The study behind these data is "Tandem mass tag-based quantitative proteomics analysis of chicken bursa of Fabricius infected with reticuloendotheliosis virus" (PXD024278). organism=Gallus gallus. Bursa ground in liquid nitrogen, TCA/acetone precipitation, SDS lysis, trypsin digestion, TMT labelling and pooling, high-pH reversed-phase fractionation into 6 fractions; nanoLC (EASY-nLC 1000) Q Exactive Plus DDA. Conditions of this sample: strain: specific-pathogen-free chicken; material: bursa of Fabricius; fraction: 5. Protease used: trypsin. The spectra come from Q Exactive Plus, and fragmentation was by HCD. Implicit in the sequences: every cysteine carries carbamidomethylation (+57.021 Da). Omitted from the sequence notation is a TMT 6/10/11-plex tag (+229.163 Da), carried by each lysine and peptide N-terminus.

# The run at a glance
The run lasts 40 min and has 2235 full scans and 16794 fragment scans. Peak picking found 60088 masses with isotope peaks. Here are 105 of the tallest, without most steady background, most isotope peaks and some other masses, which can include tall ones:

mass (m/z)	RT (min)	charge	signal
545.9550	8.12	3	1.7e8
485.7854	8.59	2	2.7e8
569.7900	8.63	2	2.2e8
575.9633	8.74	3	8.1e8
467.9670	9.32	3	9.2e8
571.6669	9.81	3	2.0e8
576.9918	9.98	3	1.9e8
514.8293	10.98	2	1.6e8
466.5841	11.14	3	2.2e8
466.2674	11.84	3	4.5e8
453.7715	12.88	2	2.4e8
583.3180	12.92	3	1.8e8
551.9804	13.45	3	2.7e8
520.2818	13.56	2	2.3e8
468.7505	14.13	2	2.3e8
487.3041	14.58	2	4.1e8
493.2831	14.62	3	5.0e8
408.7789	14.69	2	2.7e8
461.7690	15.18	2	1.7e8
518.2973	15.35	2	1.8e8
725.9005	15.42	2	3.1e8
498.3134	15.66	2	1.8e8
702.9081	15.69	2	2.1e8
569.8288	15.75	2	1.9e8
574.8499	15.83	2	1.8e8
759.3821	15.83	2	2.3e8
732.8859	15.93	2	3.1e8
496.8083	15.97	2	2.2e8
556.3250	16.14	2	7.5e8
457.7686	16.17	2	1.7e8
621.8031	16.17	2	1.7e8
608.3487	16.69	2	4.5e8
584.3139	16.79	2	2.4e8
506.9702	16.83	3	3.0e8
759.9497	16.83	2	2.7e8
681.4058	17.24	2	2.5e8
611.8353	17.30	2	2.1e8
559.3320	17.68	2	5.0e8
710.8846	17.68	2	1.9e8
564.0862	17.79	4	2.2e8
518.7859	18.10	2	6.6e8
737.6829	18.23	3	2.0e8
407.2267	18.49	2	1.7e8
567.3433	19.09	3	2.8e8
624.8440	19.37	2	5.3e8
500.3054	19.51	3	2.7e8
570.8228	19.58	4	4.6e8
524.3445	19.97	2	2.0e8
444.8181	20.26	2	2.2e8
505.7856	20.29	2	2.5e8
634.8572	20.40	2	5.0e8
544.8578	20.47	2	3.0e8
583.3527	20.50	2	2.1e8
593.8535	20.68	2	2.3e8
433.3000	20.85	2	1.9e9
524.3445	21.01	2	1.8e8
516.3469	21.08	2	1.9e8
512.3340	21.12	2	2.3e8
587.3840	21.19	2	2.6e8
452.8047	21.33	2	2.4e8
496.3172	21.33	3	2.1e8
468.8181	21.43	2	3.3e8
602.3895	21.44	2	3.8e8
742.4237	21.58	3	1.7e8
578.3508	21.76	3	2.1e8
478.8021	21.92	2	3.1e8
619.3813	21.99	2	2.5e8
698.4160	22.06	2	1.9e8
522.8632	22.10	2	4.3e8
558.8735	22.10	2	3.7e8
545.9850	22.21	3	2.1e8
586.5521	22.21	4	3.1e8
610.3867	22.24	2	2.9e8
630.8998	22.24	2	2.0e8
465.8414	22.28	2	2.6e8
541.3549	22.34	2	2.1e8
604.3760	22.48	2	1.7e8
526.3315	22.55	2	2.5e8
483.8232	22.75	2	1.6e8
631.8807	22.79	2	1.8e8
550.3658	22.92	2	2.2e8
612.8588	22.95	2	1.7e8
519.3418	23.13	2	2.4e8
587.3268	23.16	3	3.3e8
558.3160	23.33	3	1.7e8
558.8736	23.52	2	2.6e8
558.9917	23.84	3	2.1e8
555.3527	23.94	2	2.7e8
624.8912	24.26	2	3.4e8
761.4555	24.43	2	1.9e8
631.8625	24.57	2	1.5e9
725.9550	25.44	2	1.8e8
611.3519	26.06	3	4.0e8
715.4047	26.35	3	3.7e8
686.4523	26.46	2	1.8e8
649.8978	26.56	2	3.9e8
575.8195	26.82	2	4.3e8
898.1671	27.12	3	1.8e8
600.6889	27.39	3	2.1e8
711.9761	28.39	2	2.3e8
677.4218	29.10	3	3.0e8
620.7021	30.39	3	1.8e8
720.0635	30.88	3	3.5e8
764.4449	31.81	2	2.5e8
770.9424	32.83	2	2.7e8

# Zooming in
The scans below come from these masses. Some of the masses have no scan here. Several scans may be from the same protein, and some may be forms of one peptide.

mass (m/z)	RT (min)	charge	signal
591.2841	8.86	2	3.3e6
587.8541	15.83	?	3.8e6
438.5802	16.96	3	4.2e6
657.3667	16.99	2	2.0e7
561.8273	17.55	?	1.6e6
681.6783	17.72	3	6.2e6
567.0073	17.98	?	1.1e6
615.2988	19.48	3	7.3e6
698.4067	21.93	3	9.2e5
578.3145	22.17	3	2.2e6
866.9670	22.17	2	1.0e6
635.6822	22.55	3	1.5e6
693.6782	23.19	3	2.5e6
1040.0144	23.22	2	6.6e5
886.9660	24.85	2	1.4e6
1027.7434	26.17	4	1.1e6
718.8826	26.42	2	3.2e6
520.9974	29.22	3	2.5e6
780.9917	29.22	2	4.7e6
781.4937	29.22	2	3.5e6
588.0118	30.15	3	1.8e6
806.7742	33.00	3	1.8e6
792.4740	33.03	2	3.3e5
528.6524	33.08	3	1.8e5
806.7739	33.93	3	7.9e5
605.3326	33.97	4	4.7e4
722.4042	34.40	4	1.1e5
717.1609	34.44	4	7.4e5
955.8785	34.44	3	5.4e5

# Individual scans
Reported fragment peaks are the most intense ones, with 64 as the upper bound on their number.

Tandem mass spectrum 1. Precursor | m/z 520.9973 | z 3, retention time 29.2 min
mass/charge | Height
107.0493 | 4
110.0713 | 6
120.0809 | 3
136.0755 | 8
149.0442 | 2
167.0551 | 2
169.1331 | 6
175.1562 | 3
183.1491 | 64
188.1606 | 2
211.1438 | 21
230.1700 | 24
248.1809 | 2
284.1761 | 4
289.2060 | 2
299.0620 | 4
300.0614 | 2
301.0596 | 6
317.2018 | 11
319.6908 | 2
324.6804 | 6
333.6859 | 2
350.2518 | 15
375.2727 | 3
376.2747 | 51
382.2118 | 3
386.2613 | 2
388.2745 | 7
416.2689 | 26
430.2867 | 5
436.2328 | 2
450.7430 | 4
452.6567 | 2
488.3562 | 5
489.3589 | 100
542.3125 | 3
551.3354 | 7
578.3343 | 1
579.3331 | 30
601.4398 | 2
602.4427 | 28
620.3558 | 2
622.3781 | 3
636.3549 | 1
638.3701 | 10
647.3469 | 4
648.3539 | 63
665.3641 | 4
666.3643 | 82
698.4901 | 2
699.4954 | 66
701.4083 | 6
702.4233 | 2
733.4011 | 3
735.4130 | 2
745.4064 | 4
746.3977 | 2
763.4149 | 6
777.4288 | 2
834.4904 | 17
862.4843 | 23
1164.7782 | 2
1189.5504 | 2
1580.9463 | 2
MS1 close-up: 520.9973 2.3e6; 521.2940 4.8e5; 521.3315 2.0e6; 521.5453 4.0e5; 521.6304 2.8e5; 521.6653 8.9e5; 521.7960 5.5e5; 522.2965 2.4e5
Top hit: SVYSPVPILK [99%]
Protein: Acetyl-CoA carboxylase (ACAC, P11029)
Peak annotations: Imm-Y at 136.0755 | internal PI-28 at 183.1491 | internal PI at 211.1438 | intact tag at 230.1700 | a1 at 289.2060 | b1 at 317.2018 | y4^2 at 350.2518 | y1 at 376.2747 | a2 at 388.2745 | b2 at 416.2689 | y2 at 489.3589 | a3 at 551.3354 | b3 at 579.3331 | y3 at 602.4427 | a4 at 638.3701 | b4-18 at 648.3539 | b4 at 666.3643 | y4 at 699.4954 | b5-18 at 745.4064 | b5 at 763.4149 | a6 at 834.4904 | b6 at 862.4843

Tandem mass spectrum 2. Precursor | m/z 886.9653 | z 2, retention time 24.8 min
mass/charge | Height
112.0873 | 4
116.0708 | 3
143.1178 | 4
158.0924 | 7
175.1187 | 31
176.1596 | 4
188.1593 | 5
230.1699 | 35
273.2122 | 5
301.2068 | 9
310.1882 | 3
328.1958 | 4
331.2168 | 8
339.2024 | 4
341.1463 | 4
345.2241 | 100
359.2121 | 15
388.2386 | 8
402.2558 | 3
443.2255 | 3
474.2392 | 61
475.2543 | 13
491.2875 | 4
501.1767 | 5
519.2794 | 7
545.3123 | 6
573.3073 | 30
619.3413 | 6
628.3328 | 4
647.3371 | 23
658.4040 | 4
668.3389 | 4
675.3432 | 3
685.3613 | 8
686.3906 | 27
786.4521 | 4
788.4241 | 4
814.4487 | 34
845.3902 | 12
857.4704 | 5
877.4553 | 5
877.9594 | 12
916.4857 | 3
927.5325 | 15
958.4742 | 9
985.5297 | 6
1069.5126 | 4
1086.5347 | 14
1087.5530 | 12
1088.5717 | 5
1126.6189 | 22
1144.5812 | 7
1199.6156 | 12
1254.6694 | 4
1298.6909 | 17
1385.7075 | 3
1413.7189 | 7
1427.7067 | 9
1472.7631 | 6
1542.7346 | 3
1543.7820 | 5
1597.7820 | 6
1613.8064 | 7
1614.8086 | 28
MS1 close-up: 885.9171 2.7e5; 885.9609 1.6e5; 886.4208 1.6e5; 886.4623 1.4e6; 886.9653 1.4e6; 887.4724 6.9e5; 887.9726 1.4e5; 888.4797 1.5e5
Top hit: EDVIQICGPADGIR picked at isotope +1 [99%]
Protein: Transcription factor CP2 (TFCP2, Q7T2U9)
Peak annotations: Imm-R-17 at 112.0873 | y1-17 at 158.0924 | y1 at 175.1187 | intact tag at 230.1699 | y3-17 at 328.1958 | a1 at 331.2168 | internal GPAD at 341.1463 | y3 at 345.2241 | b1 at 359.2121 | y4-17 at 443.2255 | b2 at 474.2392 | a3 at 545.3123 | b3 at 573.3073 | y7-17 at 668.3389 | y7 at 685.3613 | b4 at 686.3906 | a5 at 786.4521 | b5 at 814.4487 | y8 at 845.3902 | p-18^2 at 877.4553 | p-18^2 isotope at 877.9594 | b6 at 927.5325 | y9 at 958.4742 | y10-17 at 1069.5126 | y10 at 1086.5347 | b7 at 1087.5530 | b8 at 1144.5812 | y11 at 1199.6156 | y12 at 1298.6909 | y13 at 1413.7189 | b11 at 1427.7067

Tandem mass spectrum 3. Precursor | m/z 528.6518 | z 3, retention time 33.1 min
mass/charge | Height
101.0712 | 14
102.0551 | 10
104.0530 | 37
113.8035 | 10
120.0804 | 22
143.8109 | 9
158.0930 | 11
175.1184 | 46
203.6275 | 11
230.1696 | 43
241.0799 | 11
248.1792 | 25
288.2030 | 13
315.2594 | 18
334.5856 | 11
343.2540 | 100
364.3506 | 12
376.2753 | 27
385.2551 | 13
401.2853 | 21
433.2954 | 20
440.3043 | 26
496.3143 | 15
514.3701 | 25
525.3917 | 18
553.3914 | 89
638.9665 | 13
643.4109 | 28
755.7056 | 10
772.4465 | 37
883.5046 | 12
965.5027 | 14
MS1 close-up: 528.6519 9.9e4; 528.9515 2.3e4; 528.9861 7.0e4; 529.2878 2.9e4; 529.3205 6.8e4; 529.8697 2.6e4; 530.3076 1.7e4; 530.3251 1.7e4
Top hit: IPLMQEEILLR [99%]
Protein: Methylcrotonoyl-CoA carboxylase subunit alpha, mitochondrial (RCJMB04_13e11, Q5ZK45)
Peak annotations: Imm-Q at 101.0712 | Imm-E at 102.0551 | Imm-M at 104.0530 | y1-17 at 158.0930 | y1 at 175.1184 | intact tag at 230.1696 | y2 at 288.2030 | a1 at 315.2594 | b1 at 343.2540 | y3 at 401.2853 | b2 at 440.3043 | y4 at 514.3701 | a3 at 525.3917 | b3 at 553.3914 | y5 at 643.4109 | y6 at 772.4465

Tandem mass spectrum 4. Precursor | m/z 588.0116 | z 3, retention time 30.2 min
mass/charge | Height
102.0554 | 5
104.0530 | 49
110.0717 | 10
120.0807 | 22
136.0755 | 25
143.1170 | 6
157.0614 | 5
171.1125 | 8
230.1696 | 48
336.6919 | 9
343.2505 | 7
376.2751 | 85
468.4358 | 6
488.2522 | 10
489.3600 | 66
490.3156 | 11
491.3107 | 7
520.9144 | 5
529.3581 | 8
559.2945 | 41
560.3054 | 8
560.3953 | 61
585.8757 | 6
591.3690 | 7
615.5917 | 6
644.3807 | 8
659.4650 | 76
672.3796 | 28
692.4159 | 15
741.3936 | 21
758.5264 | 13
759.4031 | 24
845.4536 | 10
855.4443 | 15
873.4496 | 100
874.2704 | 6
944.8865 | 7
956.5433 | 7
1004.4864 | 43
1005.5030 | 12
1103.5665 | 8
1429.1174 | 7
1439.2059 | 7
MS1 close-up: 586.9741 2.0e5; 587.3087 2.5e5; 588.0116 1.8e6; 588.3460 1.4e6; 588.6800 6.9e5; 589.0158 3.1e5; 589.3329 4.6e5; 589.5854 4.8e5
Top hit: EEAISNMVVALK [99%]
Protein: Acetyl-CoA carboxylase (ACAC, P11029)
Peak annotations: Imm-E at 102.0554 | Imm-M at 104.0530 | internal VA-28 at 143.1170 | internal VA at 171.1125 | intact tag at 230.1696 | y1 at 376.2751 | b2 at 488.2522 | y2 at 489.3600 | b3 at 559.2945 | y3 at 560.3953 | a4 at 644.3807 | y4 at 659.4650 | b4 at 672.3796 | b5-18 at 741.3936 | y5 at 758.5264 | b5 at 759.4031 | a6 at 845.4536 | b6-18 at 855.4443 | b6 at 873.4496 | b7 at 1004.4864 | b8 at 1103.5665

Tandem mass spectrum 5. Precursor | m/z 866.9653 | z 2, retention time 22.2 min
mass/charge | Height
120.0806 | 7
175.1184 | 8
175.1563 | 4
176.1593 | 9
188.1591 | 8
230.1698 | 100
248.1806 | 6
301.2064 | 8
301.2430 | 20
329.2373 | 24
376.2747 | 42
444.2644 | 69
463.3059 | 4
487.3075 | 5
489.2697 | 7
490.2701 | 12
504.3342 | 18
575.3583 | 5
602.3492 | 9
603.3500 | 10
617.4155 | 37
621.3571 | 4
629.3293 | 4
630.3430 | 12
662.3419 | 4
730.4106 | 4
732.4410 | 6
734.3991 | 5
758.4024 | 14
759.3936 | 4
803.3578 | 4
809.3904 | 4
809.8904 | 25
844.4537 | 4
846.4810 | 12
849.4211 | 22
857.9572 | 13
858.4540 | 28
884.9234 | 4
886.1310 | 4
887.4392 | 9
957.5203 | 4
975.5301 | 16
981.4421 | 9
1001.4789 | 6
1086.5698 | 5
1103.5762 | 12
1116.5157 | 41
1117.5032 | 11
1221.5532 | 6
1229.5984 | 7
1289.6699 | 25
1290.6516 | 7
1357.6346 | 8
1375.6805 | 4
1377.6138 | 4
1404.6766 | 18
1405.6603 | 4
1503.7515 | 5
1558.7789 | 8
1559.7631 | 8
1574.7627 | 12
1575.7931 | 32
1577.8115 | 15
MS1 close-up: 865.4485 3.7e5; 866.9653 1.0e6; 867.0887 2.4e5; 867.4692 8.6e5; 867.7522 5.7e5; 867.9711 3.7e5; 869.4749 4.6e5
Top hit: VDWQENDLQK [99%]
Protein: Acetyl-CoA carboxylase (ACAC, P11029)
Peak annotations: intact tag at 230.1698 | a1 at 301.2430 | b1 at 329.2373 | y1 at 376.2747 | b2 at 444.2644 | y2-17 at 487.3075 | y2 at 504.3342 | a3 at 602.3492 | y3 at 617.4155 | b3 at 630.3430 | a4 at 730.4106 | y4 at 732.4410 | b4 at 758.4024 | y5 at 846.4810 | p-18^2 at 857.9572 | p-17^2 at 858.4540 | b5 at 887.4392 | y6-18 at 957.5203 | y6 at 975.5301 | b6 at 1001.4789 | y7-17 at 1086.5698 | y7 at 1103.5762 | b7 at 1116.5157 | b8 at 1229.5984 | y8 at 1289.6699 | b9 at 1357.6346 | y9 at 1404.6766

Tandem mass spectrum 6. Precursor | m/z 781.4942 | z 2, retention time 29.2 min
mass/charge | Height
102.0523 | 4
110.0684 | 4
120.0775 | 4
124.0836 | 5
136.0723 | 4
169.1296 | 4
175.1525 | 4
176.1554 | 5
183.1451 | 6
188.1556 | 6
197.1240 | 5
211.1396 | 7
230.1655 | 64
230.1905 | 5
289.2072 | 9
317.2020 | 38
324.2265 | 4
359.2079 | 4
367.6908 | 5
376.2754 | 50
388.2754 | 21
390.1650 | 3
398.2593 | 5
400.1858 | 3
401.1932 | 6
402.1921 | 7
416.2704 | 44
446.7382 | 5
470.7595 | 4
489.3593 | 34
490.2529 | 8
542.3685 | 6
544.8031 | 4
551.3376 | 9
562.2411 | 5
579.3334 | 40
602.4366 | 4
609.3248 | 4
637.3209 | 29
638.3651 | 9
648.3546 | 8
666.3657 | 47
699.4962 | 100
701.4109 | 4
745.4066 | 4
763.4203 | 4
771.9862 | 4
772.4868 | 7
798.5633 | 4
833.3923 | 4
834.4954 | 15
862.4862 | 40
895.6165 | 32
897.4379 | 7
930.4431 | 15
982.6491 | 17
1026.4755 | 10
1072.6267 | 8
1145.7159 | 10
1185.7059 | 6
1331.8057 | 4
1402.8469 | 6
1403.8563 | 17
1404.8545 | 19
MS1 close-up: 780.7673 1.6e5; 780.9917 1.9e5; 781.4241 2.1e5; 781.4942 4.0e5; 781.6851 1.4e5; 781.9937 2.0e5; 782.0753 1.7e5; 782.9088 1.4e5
Top hit: SVYSPVPILK picked at isotope +1 [99%]
Protein: Acetyl-CoA carboxylase (ACAC, P11029)
Peak annotations: a1 at 289.2072 | b1 at 317.2020 | internal PIL at 324.2265 | y1 at 376.2754 | a2 at 388.2754 | b2-18 at 398.2593 | b2 at 416.2704 | y2 at 489.3593 | a3 at 551.3376 | b3 at 579.3334 | b4-18 at 648.3546 | b4 at 666.3657 | y4 at 699.4962 | b5-18 at 745.4066 | b5 at 763.4203 | p-18^2 at 771.9862 | p-18^2 isotope at 772.4868 | y5 at 798.5633 | a6 at 834.4954 | b6 at 862.4862 | y6 at 895.6165 | y7 at 982.6491 | b8 at 1072.6267 | y8 at 1145.7159 | b9 at 1185.7059

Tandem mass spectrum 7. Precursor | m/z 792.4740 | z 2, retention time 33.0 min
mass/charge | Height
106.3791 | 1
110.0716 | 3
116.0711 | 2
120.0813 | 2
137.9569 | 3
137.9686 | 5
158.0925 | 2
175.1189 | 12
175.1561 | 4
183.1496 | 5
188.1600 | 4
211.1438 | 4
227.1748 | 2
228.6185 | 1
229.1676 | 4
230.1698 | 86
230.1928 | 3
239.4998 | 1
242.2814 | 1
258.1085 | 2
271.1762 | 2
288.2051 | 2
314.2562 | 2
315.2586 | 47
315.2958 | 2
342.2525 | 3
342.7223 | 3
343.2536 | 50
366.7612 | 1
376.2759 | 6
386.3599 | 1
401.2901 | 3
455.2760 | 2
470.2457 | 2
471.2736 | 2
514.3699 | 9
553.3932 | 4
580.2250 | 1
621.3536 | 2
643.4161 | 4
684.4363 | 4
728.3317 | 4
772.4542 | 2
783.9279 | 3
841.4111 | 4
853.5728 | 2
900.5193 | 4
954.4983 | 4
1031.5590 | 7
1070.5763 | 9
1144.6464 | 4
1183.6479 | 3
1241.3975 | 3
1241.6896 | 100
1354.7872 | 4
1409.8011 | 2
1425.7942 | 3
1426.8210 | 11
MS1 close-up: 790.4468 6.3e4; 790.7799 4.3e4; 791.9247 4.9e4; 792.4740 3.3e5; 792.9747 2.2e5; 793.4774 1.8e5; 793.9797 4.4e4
The same neutral mass as scan 3, at another charge and at about the same time. The peaks in common include scan 3's b1, b3, y1, y2, y3, y4, y5 and y6.
Top hit: IPLMQEEILLR [99%]
Protein: Methylcrotonoyl-CoA carboxylase subunit alpha, mitochondrial (RCJMB04_13e11, Q5ZK45)
Peak annotations: y1-17 at 158.0925 | y1 at 175.1189 | internal PL-28 at 183.1496 | internal PL at 211.1438 | internal IL at 227.1748 | intact tag at 230.1698 | internal QE at 258.1085 | y2-17 at 271.1762 | y2 at 288.2051 | a1 at 315.2586 | b1 at 343.2536 | y3 at 401.2901 | internal PLMQ at 470.2457 | y4 at 514.3699 | b3 at 553.3932 | y10^2 at 621.3536 | y5 at 643.4161 | b4 at 684.4363 | internal PLMQEE at 728.3317 | y6 at 772.4542 | y7 at 900.5193 | y8 at 1031.5590 | b7 at 1070.5763 | y9 at 1144.6464 | b8 at 1183.6479 | y10 at 1241.6896 | b10 at 1409.8011

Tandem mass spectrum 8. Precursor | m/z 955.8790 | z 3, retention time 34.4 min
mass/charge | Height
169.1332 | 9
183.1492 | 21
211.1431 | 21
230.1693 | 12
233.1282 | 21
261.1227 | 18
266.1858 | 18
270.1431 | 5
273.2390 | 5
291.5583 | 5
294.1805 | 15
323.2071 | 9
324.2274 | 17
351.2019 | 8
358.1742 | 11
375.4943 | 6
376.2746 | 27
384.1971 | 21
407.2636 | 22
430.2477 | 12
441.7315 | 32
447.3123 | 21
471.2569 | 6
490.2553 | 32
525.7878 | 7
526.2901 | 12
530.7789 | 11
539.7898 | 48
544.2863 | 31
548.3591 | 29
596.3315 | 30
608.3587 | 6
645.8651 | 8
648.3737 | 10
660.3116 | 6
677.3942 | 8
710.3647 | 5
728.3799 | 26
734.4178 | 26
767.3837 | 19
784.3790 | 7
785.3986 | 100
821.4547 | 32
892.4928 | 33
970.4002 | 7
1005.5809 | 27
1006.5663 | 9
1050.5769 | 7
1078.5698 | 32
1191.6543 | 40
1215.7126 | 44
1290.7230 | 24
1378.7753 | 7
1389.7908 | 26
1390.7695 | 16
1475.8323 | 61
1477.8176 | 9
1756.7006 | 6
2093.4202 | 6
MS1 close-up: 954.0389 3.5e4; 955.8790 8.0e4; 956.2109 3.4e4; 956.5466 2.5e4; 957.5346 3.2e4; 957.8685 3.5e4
Top hit: AENPSGPPVLVVPYPILASGETAK picked at isotope +1 [99%]
Protein: Zinc finger protein 362 (ZNF362, A0A8V0Z2Z9)
Peak annotations: internal PI-28 at 183.1492 | internal PI at 211.1431 | intact tag at 230.1693 | internal PY-28 at 233.1282 | internal PY at 261.1227 | internal PPV at 294.1805 | internal PIL at 324.2274 | internal GPPV at 351.2019 | internal PYP at 358.1742 | y1 at 376.2746 | internal PPVL at 407.2636 | b2 at 430.2477 | y2 at 447.3123 | internal PYPI at 471.2569 | b3 at 544.2863 | y3 at 548.3591 | y10^2 at 608.3587 | b5-18 at 710.3647 | b5 at 728.3799 | y5 at 734.4178 | b6-18 at 767.3837 | b6 at 785.3986 | y6 at 821.4547 | y7 at 892.4928 | y8 at 1005.5809 | a9 at 1050.5769 | b9 at 1078.5698 | b10 at 1191.6543 | y10 at 1215.7126 | b11 at 1290.7230 | y11 at 1378.7753 | b12 at 1389.7908 | y12 at 1475.8323

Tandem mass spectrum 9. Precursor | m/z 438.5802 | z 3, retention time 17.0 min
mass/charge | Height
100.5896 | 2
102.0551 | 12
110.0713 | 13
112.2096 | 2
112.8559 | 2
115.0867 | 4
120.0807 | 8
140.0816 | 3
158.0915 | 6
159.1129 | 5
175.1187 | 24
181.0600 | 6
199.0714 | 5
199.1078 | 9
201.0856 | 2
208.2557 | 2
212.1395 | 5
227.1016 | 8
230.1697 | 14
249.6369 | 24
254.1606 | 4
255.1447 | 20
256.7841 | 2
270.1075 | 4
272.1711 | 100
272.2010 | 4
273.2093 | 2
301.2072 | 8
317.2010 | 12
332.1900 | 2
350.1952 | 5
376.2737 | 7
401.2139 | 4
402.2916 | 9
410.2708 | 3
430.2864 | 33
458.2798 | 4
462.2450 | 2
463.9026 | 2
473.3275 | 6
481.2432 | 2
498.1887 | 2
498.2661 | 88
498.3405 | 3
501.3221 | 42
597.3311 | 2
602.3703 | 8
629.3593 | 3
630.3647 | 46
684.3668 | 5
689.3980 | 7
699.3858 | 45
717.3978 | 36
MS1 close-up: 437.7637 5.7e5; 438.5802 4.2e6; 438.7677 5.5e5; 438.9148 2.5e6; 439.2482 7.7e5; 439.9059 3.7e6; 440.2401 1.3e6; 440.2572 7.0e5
Top hit: SIAESVPEPR [99%]
Protein: mannose-1-phosphate guanylyltransferase (GMPPB, A0A8V1ACT2)
Peak annotations: Imm-E at 102.0551 | y1-17 at 158.0915 | y1 at 175.1187 | internal PE-28 at 199.1078 | internal AE at 201.0856 | internal PE at 227.1016 | intact tag at 230.1697 | y4^2 at 249.6369 | y2-18 at 254.1606 | y2-17 at 255.1447 | y2 at 272.1711 | b1 at 317.2010 | y3 at 401.2139 | a2 at 402.2916 | b2 at 430.2864 | a3 at 473.3275 | y4-17 at 481.2432 | y4 at 498.2661 | b3 at 501.3221 | y5 at 597.3311 | a4 at 602.3703 | b4 at 630.3647 | y6 at 684.3668 | a5 at 689.3980 | b5-18 at 699.3858 | b5 at 717.3978

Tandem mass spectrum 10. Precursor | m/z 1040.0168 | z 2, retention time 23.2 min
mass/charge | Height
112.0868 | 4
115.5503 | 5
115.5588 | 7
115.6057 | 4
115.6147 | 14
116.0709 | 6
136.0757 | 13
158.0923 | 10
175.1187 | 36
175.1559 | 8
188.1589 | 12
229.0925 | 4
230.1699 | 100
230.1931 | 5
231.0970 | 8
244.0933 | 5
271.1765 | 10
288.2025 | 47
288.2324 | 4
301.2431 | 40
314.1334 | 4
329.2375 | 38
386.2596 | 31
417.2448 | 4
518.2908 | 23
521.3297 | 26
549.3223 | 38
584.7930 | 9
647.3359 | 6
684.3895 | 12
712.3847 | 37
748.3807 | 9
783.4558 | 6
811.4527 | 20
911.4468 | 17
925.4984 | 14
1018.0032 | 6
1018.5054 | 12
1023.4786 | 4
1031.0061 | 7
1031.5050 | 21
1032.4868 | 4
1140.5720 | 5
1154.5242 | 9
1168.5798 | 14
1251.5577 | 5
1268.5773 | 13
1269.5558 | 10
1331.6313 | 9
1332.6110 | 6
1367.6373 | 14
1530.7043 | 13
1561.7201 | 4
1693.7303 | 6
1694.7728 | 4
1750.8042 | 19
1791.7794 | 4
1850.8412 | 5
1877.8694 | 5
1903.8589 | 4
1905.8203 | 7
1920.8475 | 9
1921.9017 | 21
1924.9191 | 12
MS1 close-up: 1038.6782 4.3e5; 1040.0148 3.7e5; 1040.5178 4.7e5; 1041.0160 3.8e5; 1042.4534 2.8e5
Top hit: VGYYVNNEYTETELR [99%]
Protein: Histone chaperone ASF1 (ASF1, Q3C1E9)
Peak annotations: Imm-R-17 at 112.0868 | Imm-Y at 136.0757 | y1-17 at 158.0923 | y1 at 175.1187 | internal NN at 229.0925 | intact tag at 230.1699 | internal TE at 231.0970 | internal NE at 244.0933 | y2-17 at 271.1765 | y2 at 288.2025 | a1 at 301.2431 | b1 at 329.2375 | b2 at 386.2596 | y3 at 417.2448 | y4 at 518.2908 | a3 at 521.3297 | b3 at 549.3223 | y5 at 647.3359 | a4 at 684.3895 | b4 at 712.3847 | y6 at 748.3807 | a5 at 783.4558 | b5 at 811.4527 | y7 at 911.4468 | b6 at 925.4984 | p-18^2 at 1031.0061 | p-17^2 at 1031.5050 | y9 at 1154.5242 | b8 at 1168.5798 | y10-17 at 1251.5577 | y10 at 1268.5773 | b9 at 1331.6313 | y11 at 1367.6373 | y12 at 1530.7043 | b11 at 1561.7201 | y14 at 1750.8042

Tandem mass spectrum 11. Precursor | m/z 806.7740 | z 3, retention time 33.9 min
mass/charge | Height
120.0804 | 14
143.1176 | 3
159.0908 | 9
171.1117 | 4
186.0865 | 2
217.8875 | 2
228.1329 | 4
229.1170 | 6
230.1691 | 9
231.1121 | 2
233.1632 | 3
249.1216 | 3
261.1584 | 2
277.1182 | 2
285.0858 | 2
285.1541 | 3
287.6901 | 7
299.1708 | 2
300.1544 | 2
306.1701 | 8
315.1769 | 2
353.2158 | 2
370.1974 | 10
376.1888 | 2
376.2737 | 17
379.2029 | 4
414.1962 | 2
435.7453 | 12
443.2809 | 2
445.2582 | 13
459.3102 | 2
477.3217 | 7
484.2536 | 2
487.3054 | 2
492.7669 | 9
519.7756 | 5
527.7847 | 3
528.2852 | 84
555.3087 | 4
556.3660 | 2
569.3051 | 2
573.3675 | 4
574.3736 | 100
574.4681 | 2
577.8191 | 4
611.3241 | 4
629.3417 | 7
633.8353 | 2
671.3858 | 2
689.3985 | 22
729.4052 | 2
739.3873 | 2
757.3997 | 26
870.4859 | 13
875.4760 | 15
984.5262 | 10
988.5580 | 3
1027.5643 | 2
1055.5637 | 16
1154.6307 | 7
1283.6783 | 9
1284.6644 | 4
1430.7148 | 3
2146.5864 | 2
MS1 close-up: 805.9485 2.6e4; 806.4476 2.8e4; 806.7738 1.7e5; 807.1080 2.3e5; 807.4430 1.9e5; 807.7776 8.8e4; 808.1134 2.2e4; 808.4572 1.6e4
Top hit: TNPSQLNAVEFLWDPTK [99%]
Protein: a variant or close relative of Transcription factor CP2 (TFCP2, Q7T2U9)
Peak annotations: Imm-F at 120.0804 | internal AV-28 at 143.1176 | Imm-W at 159.0908 | internal AV at 171.1117 | internal NA at 186.0865 | internal LN at 228.1329 | internal VE at 229.1170 | intact tag at 230.1691 | internal FL-28 at 233.1632 | internal EF-28 at 249.1216 | internal FL at 261.1584 | internal EF at 277.1182 | internal NAV at 285.1541 | y3^2 at 287.6901 | internal LNA at 299.1708 | internal AVE at 300.1544 | y1 at 376.2737 | internal NAVE at 414.1962 | b2 at 445.2582 | y2-18 at 459.3102 | y2 at 477.3217 | y3-18 at 556.3660 | y3 at 574.3736 | b4 at 629.3417 | y4-18 at 671.3858 | y4 at 689.3985 | a5 at 729.4052 | b5-18 at 739.3873 | b5 at 757.3997 | b6 at 870.4859 | y5 at 875.4760 | b7 at 984.5262 | y6 at 988.5580 | a8 at 1027.5643 | b8 at 1055.5637 | b9 at 1154.6307 | b10 at 1283.6783

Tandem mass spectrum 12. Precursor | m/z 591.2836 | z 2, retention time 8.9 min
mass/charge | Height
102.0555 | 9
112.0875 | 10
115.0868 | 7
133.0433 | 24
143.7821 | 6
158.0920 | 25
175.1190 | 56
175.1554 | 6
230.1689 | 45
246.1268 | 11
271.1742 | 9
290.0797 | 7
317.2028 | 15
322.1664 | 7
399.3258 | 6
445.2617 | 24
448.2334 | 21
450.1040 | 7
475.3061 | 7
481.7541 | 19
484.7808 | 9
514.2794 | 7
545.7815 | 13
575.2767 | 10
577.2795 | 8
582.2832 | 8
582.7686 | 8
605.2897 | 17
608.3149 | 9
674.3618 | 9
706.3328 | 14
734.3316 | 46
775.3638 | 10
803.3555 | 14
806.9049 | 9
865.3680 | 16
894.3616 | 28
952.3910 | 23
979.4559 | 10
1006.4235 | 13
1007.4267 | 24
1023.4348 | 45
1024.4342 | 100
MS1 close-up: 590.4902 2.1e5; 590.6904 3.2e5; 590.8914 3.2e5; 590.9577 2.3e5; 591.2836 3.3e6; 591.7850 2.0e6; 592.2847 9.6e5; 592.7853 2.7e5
Top hit: SQCECLR [99%]
Protein: Histone deacetylase (HDAC7, A0A8V0ZSG8)
Peak annotations: Imm-E at 102.0555 | Imm-R-17 at 112.0875 | Imm-C(cam) at 133.0433 | y1-17 at 158.0920 | y1 at 175.1190 | intact tag at 230.1689 | y2-17 at 271.1742 | b1 at 317.2028 | b2 at 445.2617 | y3 at 448.2334 | y4 at 577.2795 | p-18^2 at 582.2832 | p-17^2 at 582.7686 | b3 at 605.2897 | b4 at 734.3316 | y6 at 865.3680 | b5 at 894.3616

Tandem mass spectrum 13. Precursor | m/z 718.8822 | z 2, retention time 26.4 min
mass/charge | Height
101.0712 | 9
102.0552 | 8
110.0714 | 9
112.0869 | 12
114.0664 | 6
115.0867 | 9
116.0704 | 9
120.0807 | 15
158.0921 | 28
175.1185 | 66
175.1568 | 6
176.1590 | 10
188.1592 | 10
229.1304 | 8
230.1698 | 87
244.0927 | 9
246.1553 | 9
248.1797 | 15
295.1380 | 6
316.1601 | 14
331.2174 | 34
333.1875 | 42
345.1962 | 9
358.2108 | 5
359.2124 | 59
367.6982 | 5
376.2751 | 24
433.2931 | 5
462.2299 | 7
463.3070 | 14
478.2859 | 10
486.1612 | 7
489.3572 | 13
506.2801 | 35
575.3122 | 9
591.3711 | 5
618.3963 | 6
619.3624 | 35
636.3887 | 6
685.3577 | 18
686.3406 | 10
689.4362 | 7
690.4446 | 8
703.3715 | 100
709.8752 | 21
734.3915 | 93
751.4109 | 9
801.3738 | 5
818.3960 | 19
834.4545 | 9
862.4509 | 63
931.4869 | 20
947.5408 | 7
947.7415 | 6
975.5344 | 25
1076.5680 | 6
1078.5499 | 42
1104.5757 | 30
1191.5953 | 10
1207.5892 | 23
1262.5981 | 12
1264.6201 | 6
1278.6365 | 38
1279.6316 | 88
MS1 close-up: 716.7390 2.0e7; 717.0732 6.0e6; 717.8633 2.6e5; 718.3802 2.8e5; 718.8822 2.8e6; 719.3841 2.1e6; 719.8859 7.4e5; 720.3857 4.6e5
Top hit: EFLDQLESAR [99%]
Protein: Methylcrotonoyl-CoA carboxylase subunit alpha, mitochondrial (RCJMB04_13e11, Q5ZK45)
Peak annotations: Imm-Q at 101.0712 | Imm-E at 102.0552 | Imm-R-17 at 112.0869 | Imm-F at 120.0807 | y1-17 at 158.0921 | y1 at 175.1185 | y2-17 at 229.1304 | intact tag at 230.1698 | internal DQ at 244.0927 | y2 at 246.1553 | y3-17 at 316.1601 | a1 at 331.2174 | y3 at 333.1875 | b1 at 359.2124 | y4 at 462.2299 | a2 at 478.2859 | b2 at 506.2801 | y5 at 575.3122 | a3 at 591.3711 | b3 at 619.3624 | y6-18 at 685.3577 | y6-17 at 686.3406 | y6 at 703.3715 | p-18^2 at 709.8752 | b4 at 734.3915 | y7-17 at 801.3738 | y7 at 818.3960 | a5 at 834.4545 | b5 at 862.4509 | y8 at 931.4869 | a6 at 947.5408 | b6 at 975.5344 | y9 at 1078.5499 | b7 at 1104.5757

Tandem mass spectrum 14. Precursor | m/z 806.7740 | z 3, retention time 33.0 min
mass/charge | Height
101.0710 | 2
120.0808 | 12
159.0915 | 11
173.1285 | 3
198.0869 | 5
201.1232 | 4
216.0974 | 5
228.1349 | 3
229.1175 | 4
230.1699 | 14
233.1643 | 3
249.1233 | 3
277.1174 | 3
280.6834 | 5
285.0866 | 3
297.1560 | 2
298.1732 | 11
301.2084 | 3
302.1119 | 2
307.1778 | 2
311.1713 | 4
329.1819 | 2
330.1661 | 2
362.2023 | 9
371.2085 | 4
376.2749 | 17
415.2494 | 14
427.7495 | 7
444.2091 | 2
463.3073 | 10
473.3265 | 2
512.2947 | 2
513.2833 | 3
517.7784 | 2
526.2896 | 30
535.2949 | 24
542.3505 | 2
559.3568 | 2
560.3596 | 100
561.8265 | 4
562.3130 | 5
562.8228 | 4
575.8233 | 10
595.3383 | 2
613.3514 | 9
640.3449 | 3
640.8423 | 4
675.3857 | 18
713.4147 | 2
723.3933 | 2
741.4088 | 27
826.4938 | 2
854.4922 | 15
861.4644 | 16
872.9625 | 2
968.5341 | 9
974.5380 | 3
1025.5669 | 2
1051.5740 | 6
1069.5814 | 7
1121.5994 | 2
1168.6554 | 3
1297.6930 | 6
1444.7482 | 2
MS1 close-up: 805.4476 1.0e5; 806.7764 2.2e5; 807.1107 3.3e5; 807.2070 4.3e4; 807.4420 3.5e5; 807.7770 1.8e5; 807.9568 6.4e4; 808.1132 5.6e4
Top hit: ANPTQLNTVEFLWDPSK [99%]
Protein: Transcription factor CP2 (TFCP2, Q7T2U9)
Peak annotations: Imm-Q at 101.0710 | Imm-F at 120.0808 | Imm-W at 159.0915 | internal TV-28 at 173.1285 | internal NT-18 at 198.0869 | internal TV at 201.1232 | internal NT at 216.0974 | internal LN at 228.1349 | internal VE at 229.1175 | intact tag at 230.1699 | internal EF-28 at 249.1233 | internal EF at 277.1174 | y3^2 at 280.6834 | b1 at 301.2084 | internal WD at 302.1119 | internal LNT-18 at 311.1713 | internal LNT at 329.1819 | internal TVE at 330.1661 | y1 at 376.2749 | b2 at 415.2494 | internal NTVE at 444.2091 | y2 at 463.3073 | y3-18 at 542.3505 | y3 at 560.3596 | b4-18 at 595.3383 | b4 at 613.3514 | y4 at 675.3857 | a5 at 713.4147 | b5-18 at 723.3933 | b5 at 741.4088 | a6 at 826.4938 | b6 at 854.4922 | y5 at 861.4644 | b7 at 968.5341 | b8-18 at 1051.5740 | b8 at 1069.5814 | b9 at 1168.6554 | b10 at 1297.6930 | b11 at 1444.7482

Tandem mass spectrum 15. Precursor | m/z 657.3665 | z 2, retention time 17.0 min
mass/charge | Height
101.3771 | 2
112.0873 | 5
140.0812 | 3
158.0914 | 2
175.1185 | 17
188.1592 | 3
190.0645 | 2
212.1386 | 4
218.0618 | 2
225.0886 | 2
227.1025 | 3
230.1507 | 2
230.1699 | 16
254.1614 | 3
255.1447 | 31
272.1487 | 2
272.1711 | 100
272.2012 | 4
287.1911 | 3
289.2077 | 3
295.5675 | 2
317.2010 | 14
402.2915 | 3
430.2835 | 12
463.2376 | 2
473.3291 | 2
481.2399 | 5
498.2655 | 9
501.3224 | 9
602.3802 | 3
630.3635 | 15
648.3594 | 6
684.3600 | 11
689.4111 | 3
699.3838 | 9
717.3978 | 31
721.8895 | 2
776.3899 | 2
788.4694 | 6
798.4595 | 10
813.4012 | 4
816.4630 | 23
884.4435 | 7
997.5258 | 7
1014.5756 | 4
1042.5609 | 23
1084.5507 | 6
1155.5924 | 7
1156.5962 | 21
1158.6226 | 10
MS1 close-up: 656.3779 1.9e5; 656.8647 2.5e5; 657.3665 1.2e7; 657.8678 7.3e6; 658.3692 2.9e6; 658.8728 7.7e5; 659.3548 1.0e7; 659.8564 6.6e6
The same neutral mass as scan 9, at another charge and at about the same time. Shared peaks include that scan's b2, b3, b4, b5, y1, y2, y4 and y6.
Top hit: SIAESVPEPR [99%]
Protein: mannose-1-phosphate guanylyltransferase (GMPPB, A0A8V1ACT2)
Peak annotations: Imm-R-17 at 112.0873 | y1-17 at 158.0914 | y1 at 175.1185 | internal PE at 227.1025 | intact tag at 230.1699 | y2-18 at 254.1614 | y2-17 at 255.1447 | y2 at 272.1711 | a1 at 289.2077 | b1 at 317.2010 | a2 at 402.2915 | b2 at 430.2835 | a3 at 473.3291 | y4-17 at 481.2399 | y4 at 498.2655 | b3 at 501.3224 | b4 at 630.3635 | p-18^2 at 648.3594 | y6 at 684.3600 | b5-18 at 699.3838 | b5 at 717.3978 | a6 at 788.4694 | b6-18 at 798.4595 | y7 at 813.4012 | b6 at 816.4630 | y8 at 884.4435 | y9 at 997.5258 | b8 at 1042.5609

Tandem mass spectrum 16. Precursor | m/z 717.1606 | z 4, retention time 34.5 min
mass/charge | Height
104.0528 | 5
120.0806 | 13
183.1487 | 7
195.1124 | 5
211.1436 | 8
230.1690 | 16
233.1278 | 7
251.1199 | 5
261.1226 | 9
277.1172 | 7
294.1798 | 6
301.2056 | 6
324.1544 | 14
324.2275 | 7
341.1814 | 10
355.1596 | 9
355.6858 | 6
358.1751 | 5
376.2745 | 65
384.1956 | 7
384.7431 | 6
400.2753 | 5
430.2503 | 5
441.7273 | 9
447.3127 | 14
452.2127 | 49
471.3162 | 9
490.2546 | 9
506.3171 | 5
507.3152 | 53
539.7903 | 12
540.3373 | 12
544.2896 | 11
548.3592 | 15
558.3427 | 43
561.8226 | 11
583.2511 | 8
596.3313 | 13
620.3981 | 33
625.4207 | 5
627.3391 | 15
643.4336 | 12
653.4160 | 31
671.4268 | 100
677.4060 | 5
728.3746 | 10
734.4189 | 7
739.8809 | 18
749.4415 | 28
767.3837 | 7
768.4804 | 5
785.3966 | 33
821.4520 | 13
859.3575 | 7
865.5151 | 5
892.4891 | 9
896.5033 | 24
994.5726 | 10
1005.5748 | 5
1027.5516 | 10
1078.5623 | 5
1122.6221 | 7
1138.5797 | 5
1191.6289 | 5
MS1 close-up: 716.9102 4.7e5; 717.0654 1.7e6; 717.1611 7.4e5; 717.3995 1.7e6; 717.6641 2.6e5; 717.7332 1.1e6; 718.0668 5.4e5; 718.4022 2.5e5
Top hit: AENPSGPPVLVVPYPILASGETAK picked at isotope +1 [99%]
Protein: Zinc finger protein 362 (ZNF362, A0A8V0Z2Z9)
Peak annotations: intact tag at 230.1690 | internal PPV at 294.1798 | b1 at 301.2056 | internal PIL at 324.2275 | internal PYP at 358.1751 | y1 at 376.2745 | b2 at 430.2503 | y2 at 447.3127 | b3 at 544.2896 | y3 at 548.3592 | y4 at 677.4060 | b5 at 728.3746 | y5 at 734.4189 | b6-18 at 767.3837 | b6 at 785.3966 | y6 at 821.4520 | y7 at 892.4891 | y8 at 1005.5748 | b9 at 1078.5623

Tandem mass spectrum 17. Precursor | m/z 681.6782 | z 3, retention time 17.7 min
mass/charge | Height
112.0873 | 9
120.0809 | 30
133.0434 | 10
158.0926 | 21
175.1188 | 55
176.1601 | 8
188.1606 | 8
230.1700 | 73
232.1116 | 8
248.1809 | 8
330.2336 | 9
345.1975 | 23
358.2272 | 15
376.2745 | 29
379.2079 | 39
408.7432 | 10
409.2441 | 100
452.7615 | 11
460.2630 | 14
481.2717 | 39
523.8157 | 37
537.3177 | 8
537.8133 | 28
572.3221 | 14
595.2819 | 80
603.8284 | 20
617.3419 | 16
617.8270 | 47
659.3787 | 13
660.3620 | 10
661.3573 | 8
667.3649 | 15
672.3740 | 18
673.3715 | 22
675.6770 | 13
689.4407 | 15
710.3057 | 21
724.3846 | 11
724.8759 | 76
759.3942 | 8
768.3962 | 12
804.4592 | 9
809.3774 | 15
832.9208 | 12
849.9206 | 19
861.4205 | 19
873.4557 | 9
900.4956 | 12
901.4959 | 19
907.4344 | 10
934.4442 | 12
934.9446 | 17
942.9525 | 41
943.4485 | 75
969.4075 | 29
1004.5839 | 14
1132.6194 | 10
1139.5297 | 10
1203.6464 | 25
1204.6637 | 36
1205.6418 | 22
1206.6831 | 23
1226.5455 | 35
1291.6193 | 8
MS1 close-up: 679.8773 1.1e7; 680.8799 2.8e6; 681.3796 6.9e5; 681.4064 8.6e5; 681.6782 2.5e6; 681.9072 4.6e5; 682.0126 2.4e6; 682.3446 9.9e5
Top hit: DKDSGICVDSEGFR [99%]
Protein: Secernin-2 (SCRN2, A0A8V0ZU99)
Peak annotations: Imm-R-17 at 112.0873 | Imm-F at 120.0809 | Imm-C(cam) at 133.0434 | y1-17 at 158.0926 | y1 at 175.1188 | intact tag at 230.1700 | b1 at 345.1975 | y3 at 379.2079 | b3^2 at 409.2441 | b4^2 at 452.7615 | b5^2 at 481.2717 | b6^2 at 537.8133 | y5 at 595.2819 | internal KDSG at 617.3419 | b7^2 at 617.8270 | b8^2 at 667.3649 | p-18^3 at 675.6770 | y6 at 710.3057 | b9^2 at 724.8759 | b10-18^2 at 759.3942 | b10^2 at 768.3962 | y7 at 809.3774 | b11^2 at 832.9208 | y13^2 at 849.9206 | b12^2 at 861.4205 | y8 at 969.4075 | y11 at 1226.5455

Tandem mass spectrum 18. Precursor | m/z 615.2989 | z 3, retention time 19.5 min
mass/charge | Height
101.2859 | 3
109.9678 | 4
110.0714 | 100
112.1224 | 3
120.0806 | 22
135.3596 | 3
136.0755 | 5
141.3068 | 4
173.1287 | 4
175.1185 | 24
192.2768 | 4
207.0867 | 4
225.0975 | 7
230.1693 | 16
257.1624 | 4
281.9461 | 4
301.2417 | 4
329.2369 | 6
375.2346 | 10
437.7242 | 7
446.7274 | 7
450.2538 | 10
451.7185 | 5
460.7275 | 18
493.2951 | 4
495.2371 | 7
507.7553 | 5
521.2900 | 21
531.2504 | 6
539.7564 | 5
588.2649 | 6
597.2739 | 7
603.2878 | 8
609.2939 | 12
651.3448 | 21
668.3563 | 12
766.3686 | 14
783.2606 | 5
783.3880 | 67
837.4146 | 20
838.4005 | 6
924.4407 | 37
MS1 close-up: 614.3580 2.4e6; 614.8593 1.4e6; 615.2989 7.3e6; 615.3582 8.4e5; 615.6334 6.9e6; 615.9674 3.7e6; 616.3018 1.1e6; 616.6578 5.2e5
Top hit: GYAFN(deam)HSADFETVR [99%]
Protein: Actin-related protein 2 (ACTR2, P53488)
Peak annotations: Imm-H at 110.0714 | Imm-F at 120.0806 | Imm-Y at 136.0755 | y1 at 175.1185 | internal HS-18 at 207.0867 | internal HS at 225.0975 | intact tag at 230.1693 | y2-17 at 257.1624 | y3 at 375.2346 | b2 at 450.2538 | b6-18^2 at 451.7185 | b6^2 at 460.7275 | a3 at 493.2951 | b7-18^2 at 495.2371 | b3 at 521.2900 | y9^2 at 531.2504 | b8^2 at 539.7564 | b9-18^2 at 588.2649 | b9^2 at 597.2739 | p-18^3 at 609.2939 | y5 at 651.3448 | b4 at 668.3563 | y6 at 766.3686 | b5 at 783.3880 | y7 at 837.4146 | y8 at 924.4407

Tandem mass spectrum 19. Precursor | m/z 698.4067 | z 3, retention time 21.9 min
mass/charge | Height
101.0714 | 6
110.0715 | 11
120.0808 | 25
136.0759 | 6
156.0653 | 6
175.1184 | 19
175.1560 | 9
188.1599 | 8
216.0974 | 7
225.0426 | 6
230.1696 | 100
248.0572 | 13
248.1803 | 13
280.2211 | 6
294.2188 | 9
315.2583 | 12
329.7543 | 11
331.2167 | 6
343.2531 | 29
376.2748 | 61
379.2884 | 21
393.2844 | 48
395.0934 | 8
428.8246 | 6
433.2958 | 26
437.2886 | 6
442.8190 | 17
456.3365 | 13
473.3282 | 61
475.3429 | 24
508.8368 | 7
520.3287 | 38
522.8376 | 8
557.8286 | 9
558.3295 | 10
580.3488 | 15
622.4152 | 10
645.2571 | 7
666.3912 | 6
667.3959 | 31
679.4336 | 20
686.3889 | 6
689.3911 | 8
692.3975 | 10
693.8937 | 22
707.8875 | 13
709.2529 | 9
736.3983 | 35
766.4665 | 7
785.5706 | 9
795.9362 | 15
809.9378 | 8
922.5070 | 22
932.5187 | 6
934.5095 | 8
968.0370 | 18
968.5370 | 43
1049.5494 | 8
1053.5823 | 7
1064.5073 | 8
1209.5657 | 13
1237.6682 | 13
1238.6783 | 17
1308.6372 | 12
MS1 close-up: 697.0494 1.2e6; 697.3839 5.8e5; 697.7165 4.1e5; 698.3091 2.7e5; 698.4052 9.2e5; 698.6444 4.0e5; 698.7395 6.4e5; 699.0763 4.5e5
Top hit: KVVVCDN(-nh3)GTGFVK [70%]
Protein: Actin-related protein 2 (ACTR2, P53488), if the peptide is right
Peak annotations: Imm-F at 120.0808 | internal GTG at 216.0974 | intact tag at 230.1696 | b1^2 at 294.2188 | y1 at 376.2748 | b3^2 at 393.2844 | b4^2 at 442.8190 | y2 at 475.3429 | b5^2 at 522.8376 | b6^2 at 580.3488 | y3 at 622.4152 | y4 at 679.4336 | p-18^3 at 692.3975 | b9^2 at 707.8875 | b10^2 at 736.3983 | b3 at 785.5706 | b11^2 at 809.9378 | y7 at 934.5095 | y8 at 1049.5494 | y9 at 1209.5657 | b7-18 at 1238.6783 | y10 at 1308.6372

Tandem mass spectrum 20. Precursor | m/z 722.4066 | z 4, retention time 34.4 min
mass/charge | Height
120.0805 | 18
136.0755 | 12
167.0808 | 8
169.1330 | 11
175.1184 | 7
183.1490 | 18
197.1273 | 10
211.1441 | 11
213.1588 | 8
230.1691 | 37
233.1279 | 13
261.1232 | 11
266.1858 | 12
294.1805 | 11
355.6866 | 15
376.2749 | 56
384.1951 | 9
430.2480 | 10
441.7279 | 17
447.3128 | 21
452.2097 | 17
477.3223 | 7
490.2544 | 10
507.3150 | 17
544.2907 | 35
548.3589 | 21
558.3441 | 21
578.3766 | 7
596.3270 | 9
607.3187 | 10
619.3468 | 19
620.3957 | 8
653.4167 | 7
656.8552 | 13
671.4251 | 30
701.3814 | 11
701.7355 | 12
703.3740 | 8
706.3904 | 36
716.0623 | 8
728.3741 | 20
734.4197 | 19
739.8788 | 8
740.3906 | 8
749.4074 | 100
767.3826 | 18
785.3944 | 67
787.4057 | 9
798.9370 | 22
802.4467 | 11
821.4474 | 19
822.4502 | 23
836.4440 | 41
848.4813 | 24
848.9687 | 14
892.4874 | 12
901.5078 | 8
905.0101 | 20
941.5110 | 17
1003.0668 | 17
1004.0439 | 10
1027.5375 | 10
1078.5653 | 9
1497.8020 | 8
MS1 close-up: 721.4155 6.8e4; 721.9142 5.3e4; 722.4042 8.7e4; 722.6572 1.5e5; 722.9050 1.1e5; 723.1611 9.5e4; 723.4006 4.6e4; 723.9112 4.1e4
Top hit: unknown

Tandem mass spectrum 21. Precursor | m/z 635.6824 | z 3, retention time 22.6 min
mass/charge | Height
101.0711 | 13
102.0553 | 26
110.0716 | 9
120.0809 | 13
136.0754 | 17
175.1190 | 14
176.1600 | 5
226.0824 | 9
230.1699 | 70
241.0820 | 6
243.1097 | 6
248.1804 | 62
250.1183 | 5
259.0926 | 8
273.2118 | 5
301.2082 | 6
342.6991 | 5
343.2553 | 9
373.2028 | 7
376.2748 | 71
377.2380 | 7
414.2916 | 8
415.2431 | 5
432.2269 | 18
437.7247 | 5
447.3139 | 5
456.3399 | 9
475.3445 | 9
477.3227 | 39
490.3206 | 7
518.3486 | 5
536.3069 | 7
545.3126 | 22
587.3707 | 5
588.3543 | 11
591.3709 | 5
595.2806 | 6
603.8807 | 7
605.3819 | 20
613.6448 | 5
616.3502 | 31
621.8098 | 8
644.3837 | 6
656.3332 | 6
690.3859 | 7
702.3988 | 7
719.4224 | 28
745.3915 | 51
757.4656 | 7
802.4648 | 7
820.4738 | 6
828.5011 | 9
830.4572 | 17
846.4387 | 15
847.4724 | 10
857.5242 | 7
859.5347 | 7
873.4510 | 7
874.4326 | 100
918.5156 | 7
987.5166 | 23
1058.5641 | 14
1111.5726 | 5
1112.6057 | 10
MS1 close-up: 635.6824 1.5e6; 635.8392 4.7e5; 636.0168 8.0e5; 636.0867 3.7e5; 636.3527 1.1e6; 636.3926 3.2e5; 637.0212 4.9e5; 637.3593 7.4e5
Top hit: SDLAEELAQNQTK [99%]
Protein: DNA fragmentation factor subunit alpha (DFFA, A0A8V0YXQ9)
Peak annotations: Imm-Q at 101.0711 | Imm-E at 102.0553 | intact tag at 230.1699 | internal EE-18 at 241.0820 | internal QN at 243.1097 | internal EE at 259.0926 | y1 at 376.2748 | y5-18^2 at 415.2431 | b2 at 432.2269 | y2 at 477.3227 | b3 at 545.3126 | y3-18 at 587.3707 | y3-17 at 588.3543 | y3 at 605.3819 | b4 at 616.3502 | y4-17 at 702.3988 | y4 at 719.4224 | b5 at 745.3915 | y5-17 at 830.4572 | a6 at 846.4387 | b6 at 874.4326 | y6 at 918.5156 | b7 at 987.5166

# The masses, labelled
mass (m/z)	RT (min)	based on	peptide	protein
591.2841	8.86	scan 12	SQCECLR	HDAC7
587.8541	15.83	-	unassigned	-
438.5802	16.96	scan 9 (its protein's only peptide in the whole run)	SIAESVPEPR	GMPPB (rests on one peptide)
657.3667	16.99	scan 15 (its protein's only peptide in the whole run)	SIAESVPEPR	GMPPB (rests on one peptide)
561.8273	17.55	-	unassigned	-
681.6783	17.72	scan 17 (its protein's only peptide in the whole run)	DKDSGICVDSEGFR	SCRN2 (rests on one peptide)
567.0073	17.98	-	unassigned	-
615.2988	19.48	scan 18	GYAFN(deam)HSADFETVR	ACTR2
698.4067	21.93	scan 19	KVVVCDN(-nh3)GTGFVK (uncertain)	ACTR2, if the peptide is right
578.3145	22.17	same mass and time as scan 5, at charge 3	VDWQENDLQK	ACAC
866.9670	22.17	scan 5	VDWQENDLQK	ACAC
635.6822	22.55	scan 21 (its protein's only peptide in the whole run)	SDLAEELAQNQTK	DFFA (rests on one peptide)
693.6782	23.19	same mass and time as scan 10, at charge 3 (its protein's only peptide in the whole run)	VGYYVNNEYTETELR	ASF1 (rests on one peptide)
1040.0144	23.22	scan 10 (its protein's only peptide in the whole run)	VGYYVNNEYTETELR	ASF1 (rests on one peptide)
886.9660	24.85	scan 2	EDVIQICGPADGIR picked at isotope +1	TFCP2
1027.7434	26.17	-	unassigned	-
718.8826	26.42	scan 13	EFLDQLESAR	Methylcrotonoyl-CoA carboxylase subunit alpha, mitochondrial (Q5ZK45)
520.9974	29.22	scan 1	SVYSPVPILK	ACAC
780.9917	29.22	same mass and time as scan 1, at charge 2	SVYSPVPILK	ACAC
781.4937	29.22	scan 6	SVYSPVPILK picked at isotope +1	ACAC
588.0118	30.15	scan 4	EEAISNMVVALK	ACAC
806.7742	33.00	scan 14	ANPTQLNTVEFLWDPSK	TFCP2
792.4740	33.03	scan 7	IPLMQEEILLR	Methylcrotonoyl-CoA carboxylase subunit alpha, mitochondrial (Q5ZK45)
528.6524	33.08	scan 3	IPLMQEEILLR	Methylcrotonoyl-CoA carboxylase subunit alpha, mitochondrial (Q5ZK45)
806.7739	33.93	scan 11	TNPSQLNAVEFLWDPTK	a variant or close relative of TFCP2
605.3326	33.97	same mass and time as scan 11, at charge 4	TNPSQLNAVEFLWDPTK	a variant or close relative of TFCP2
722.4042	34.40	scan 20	unassigned	-
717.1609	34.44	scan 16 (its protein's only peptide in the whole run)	AENPSGPPVLVVPYPILASGETAK picked at isotope +1	ZNF362 (rests on one peptide)
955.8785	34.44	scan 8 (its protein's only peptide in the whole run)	AENPSGPPVLVVPYPILASGETAK picked at isotope +1	ZNF362 (rests on one peptide)

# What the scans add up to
- Scans 1, 4, 5 and 6: 3 peptides of Acetyl-CoA carboxylase (ACAC, P11029). These scans cover residues 267-276, 568-579 and 1882-1891 of its 2324 residues.
- Scans 2, 11 and 14: 3 peptides of Transcription factor CP2 (TFCP2, Q7T2U9) or of its close relatives.
- Scans 3, 7 and 13: 2 peptides of Methylcrotonoyl-CoA carboxylase subunit alpha, mitochondrial (RCJMB04_13e11, Q5ZK45). These scans cover residues 214-223 and 359-369 of its 713 residues.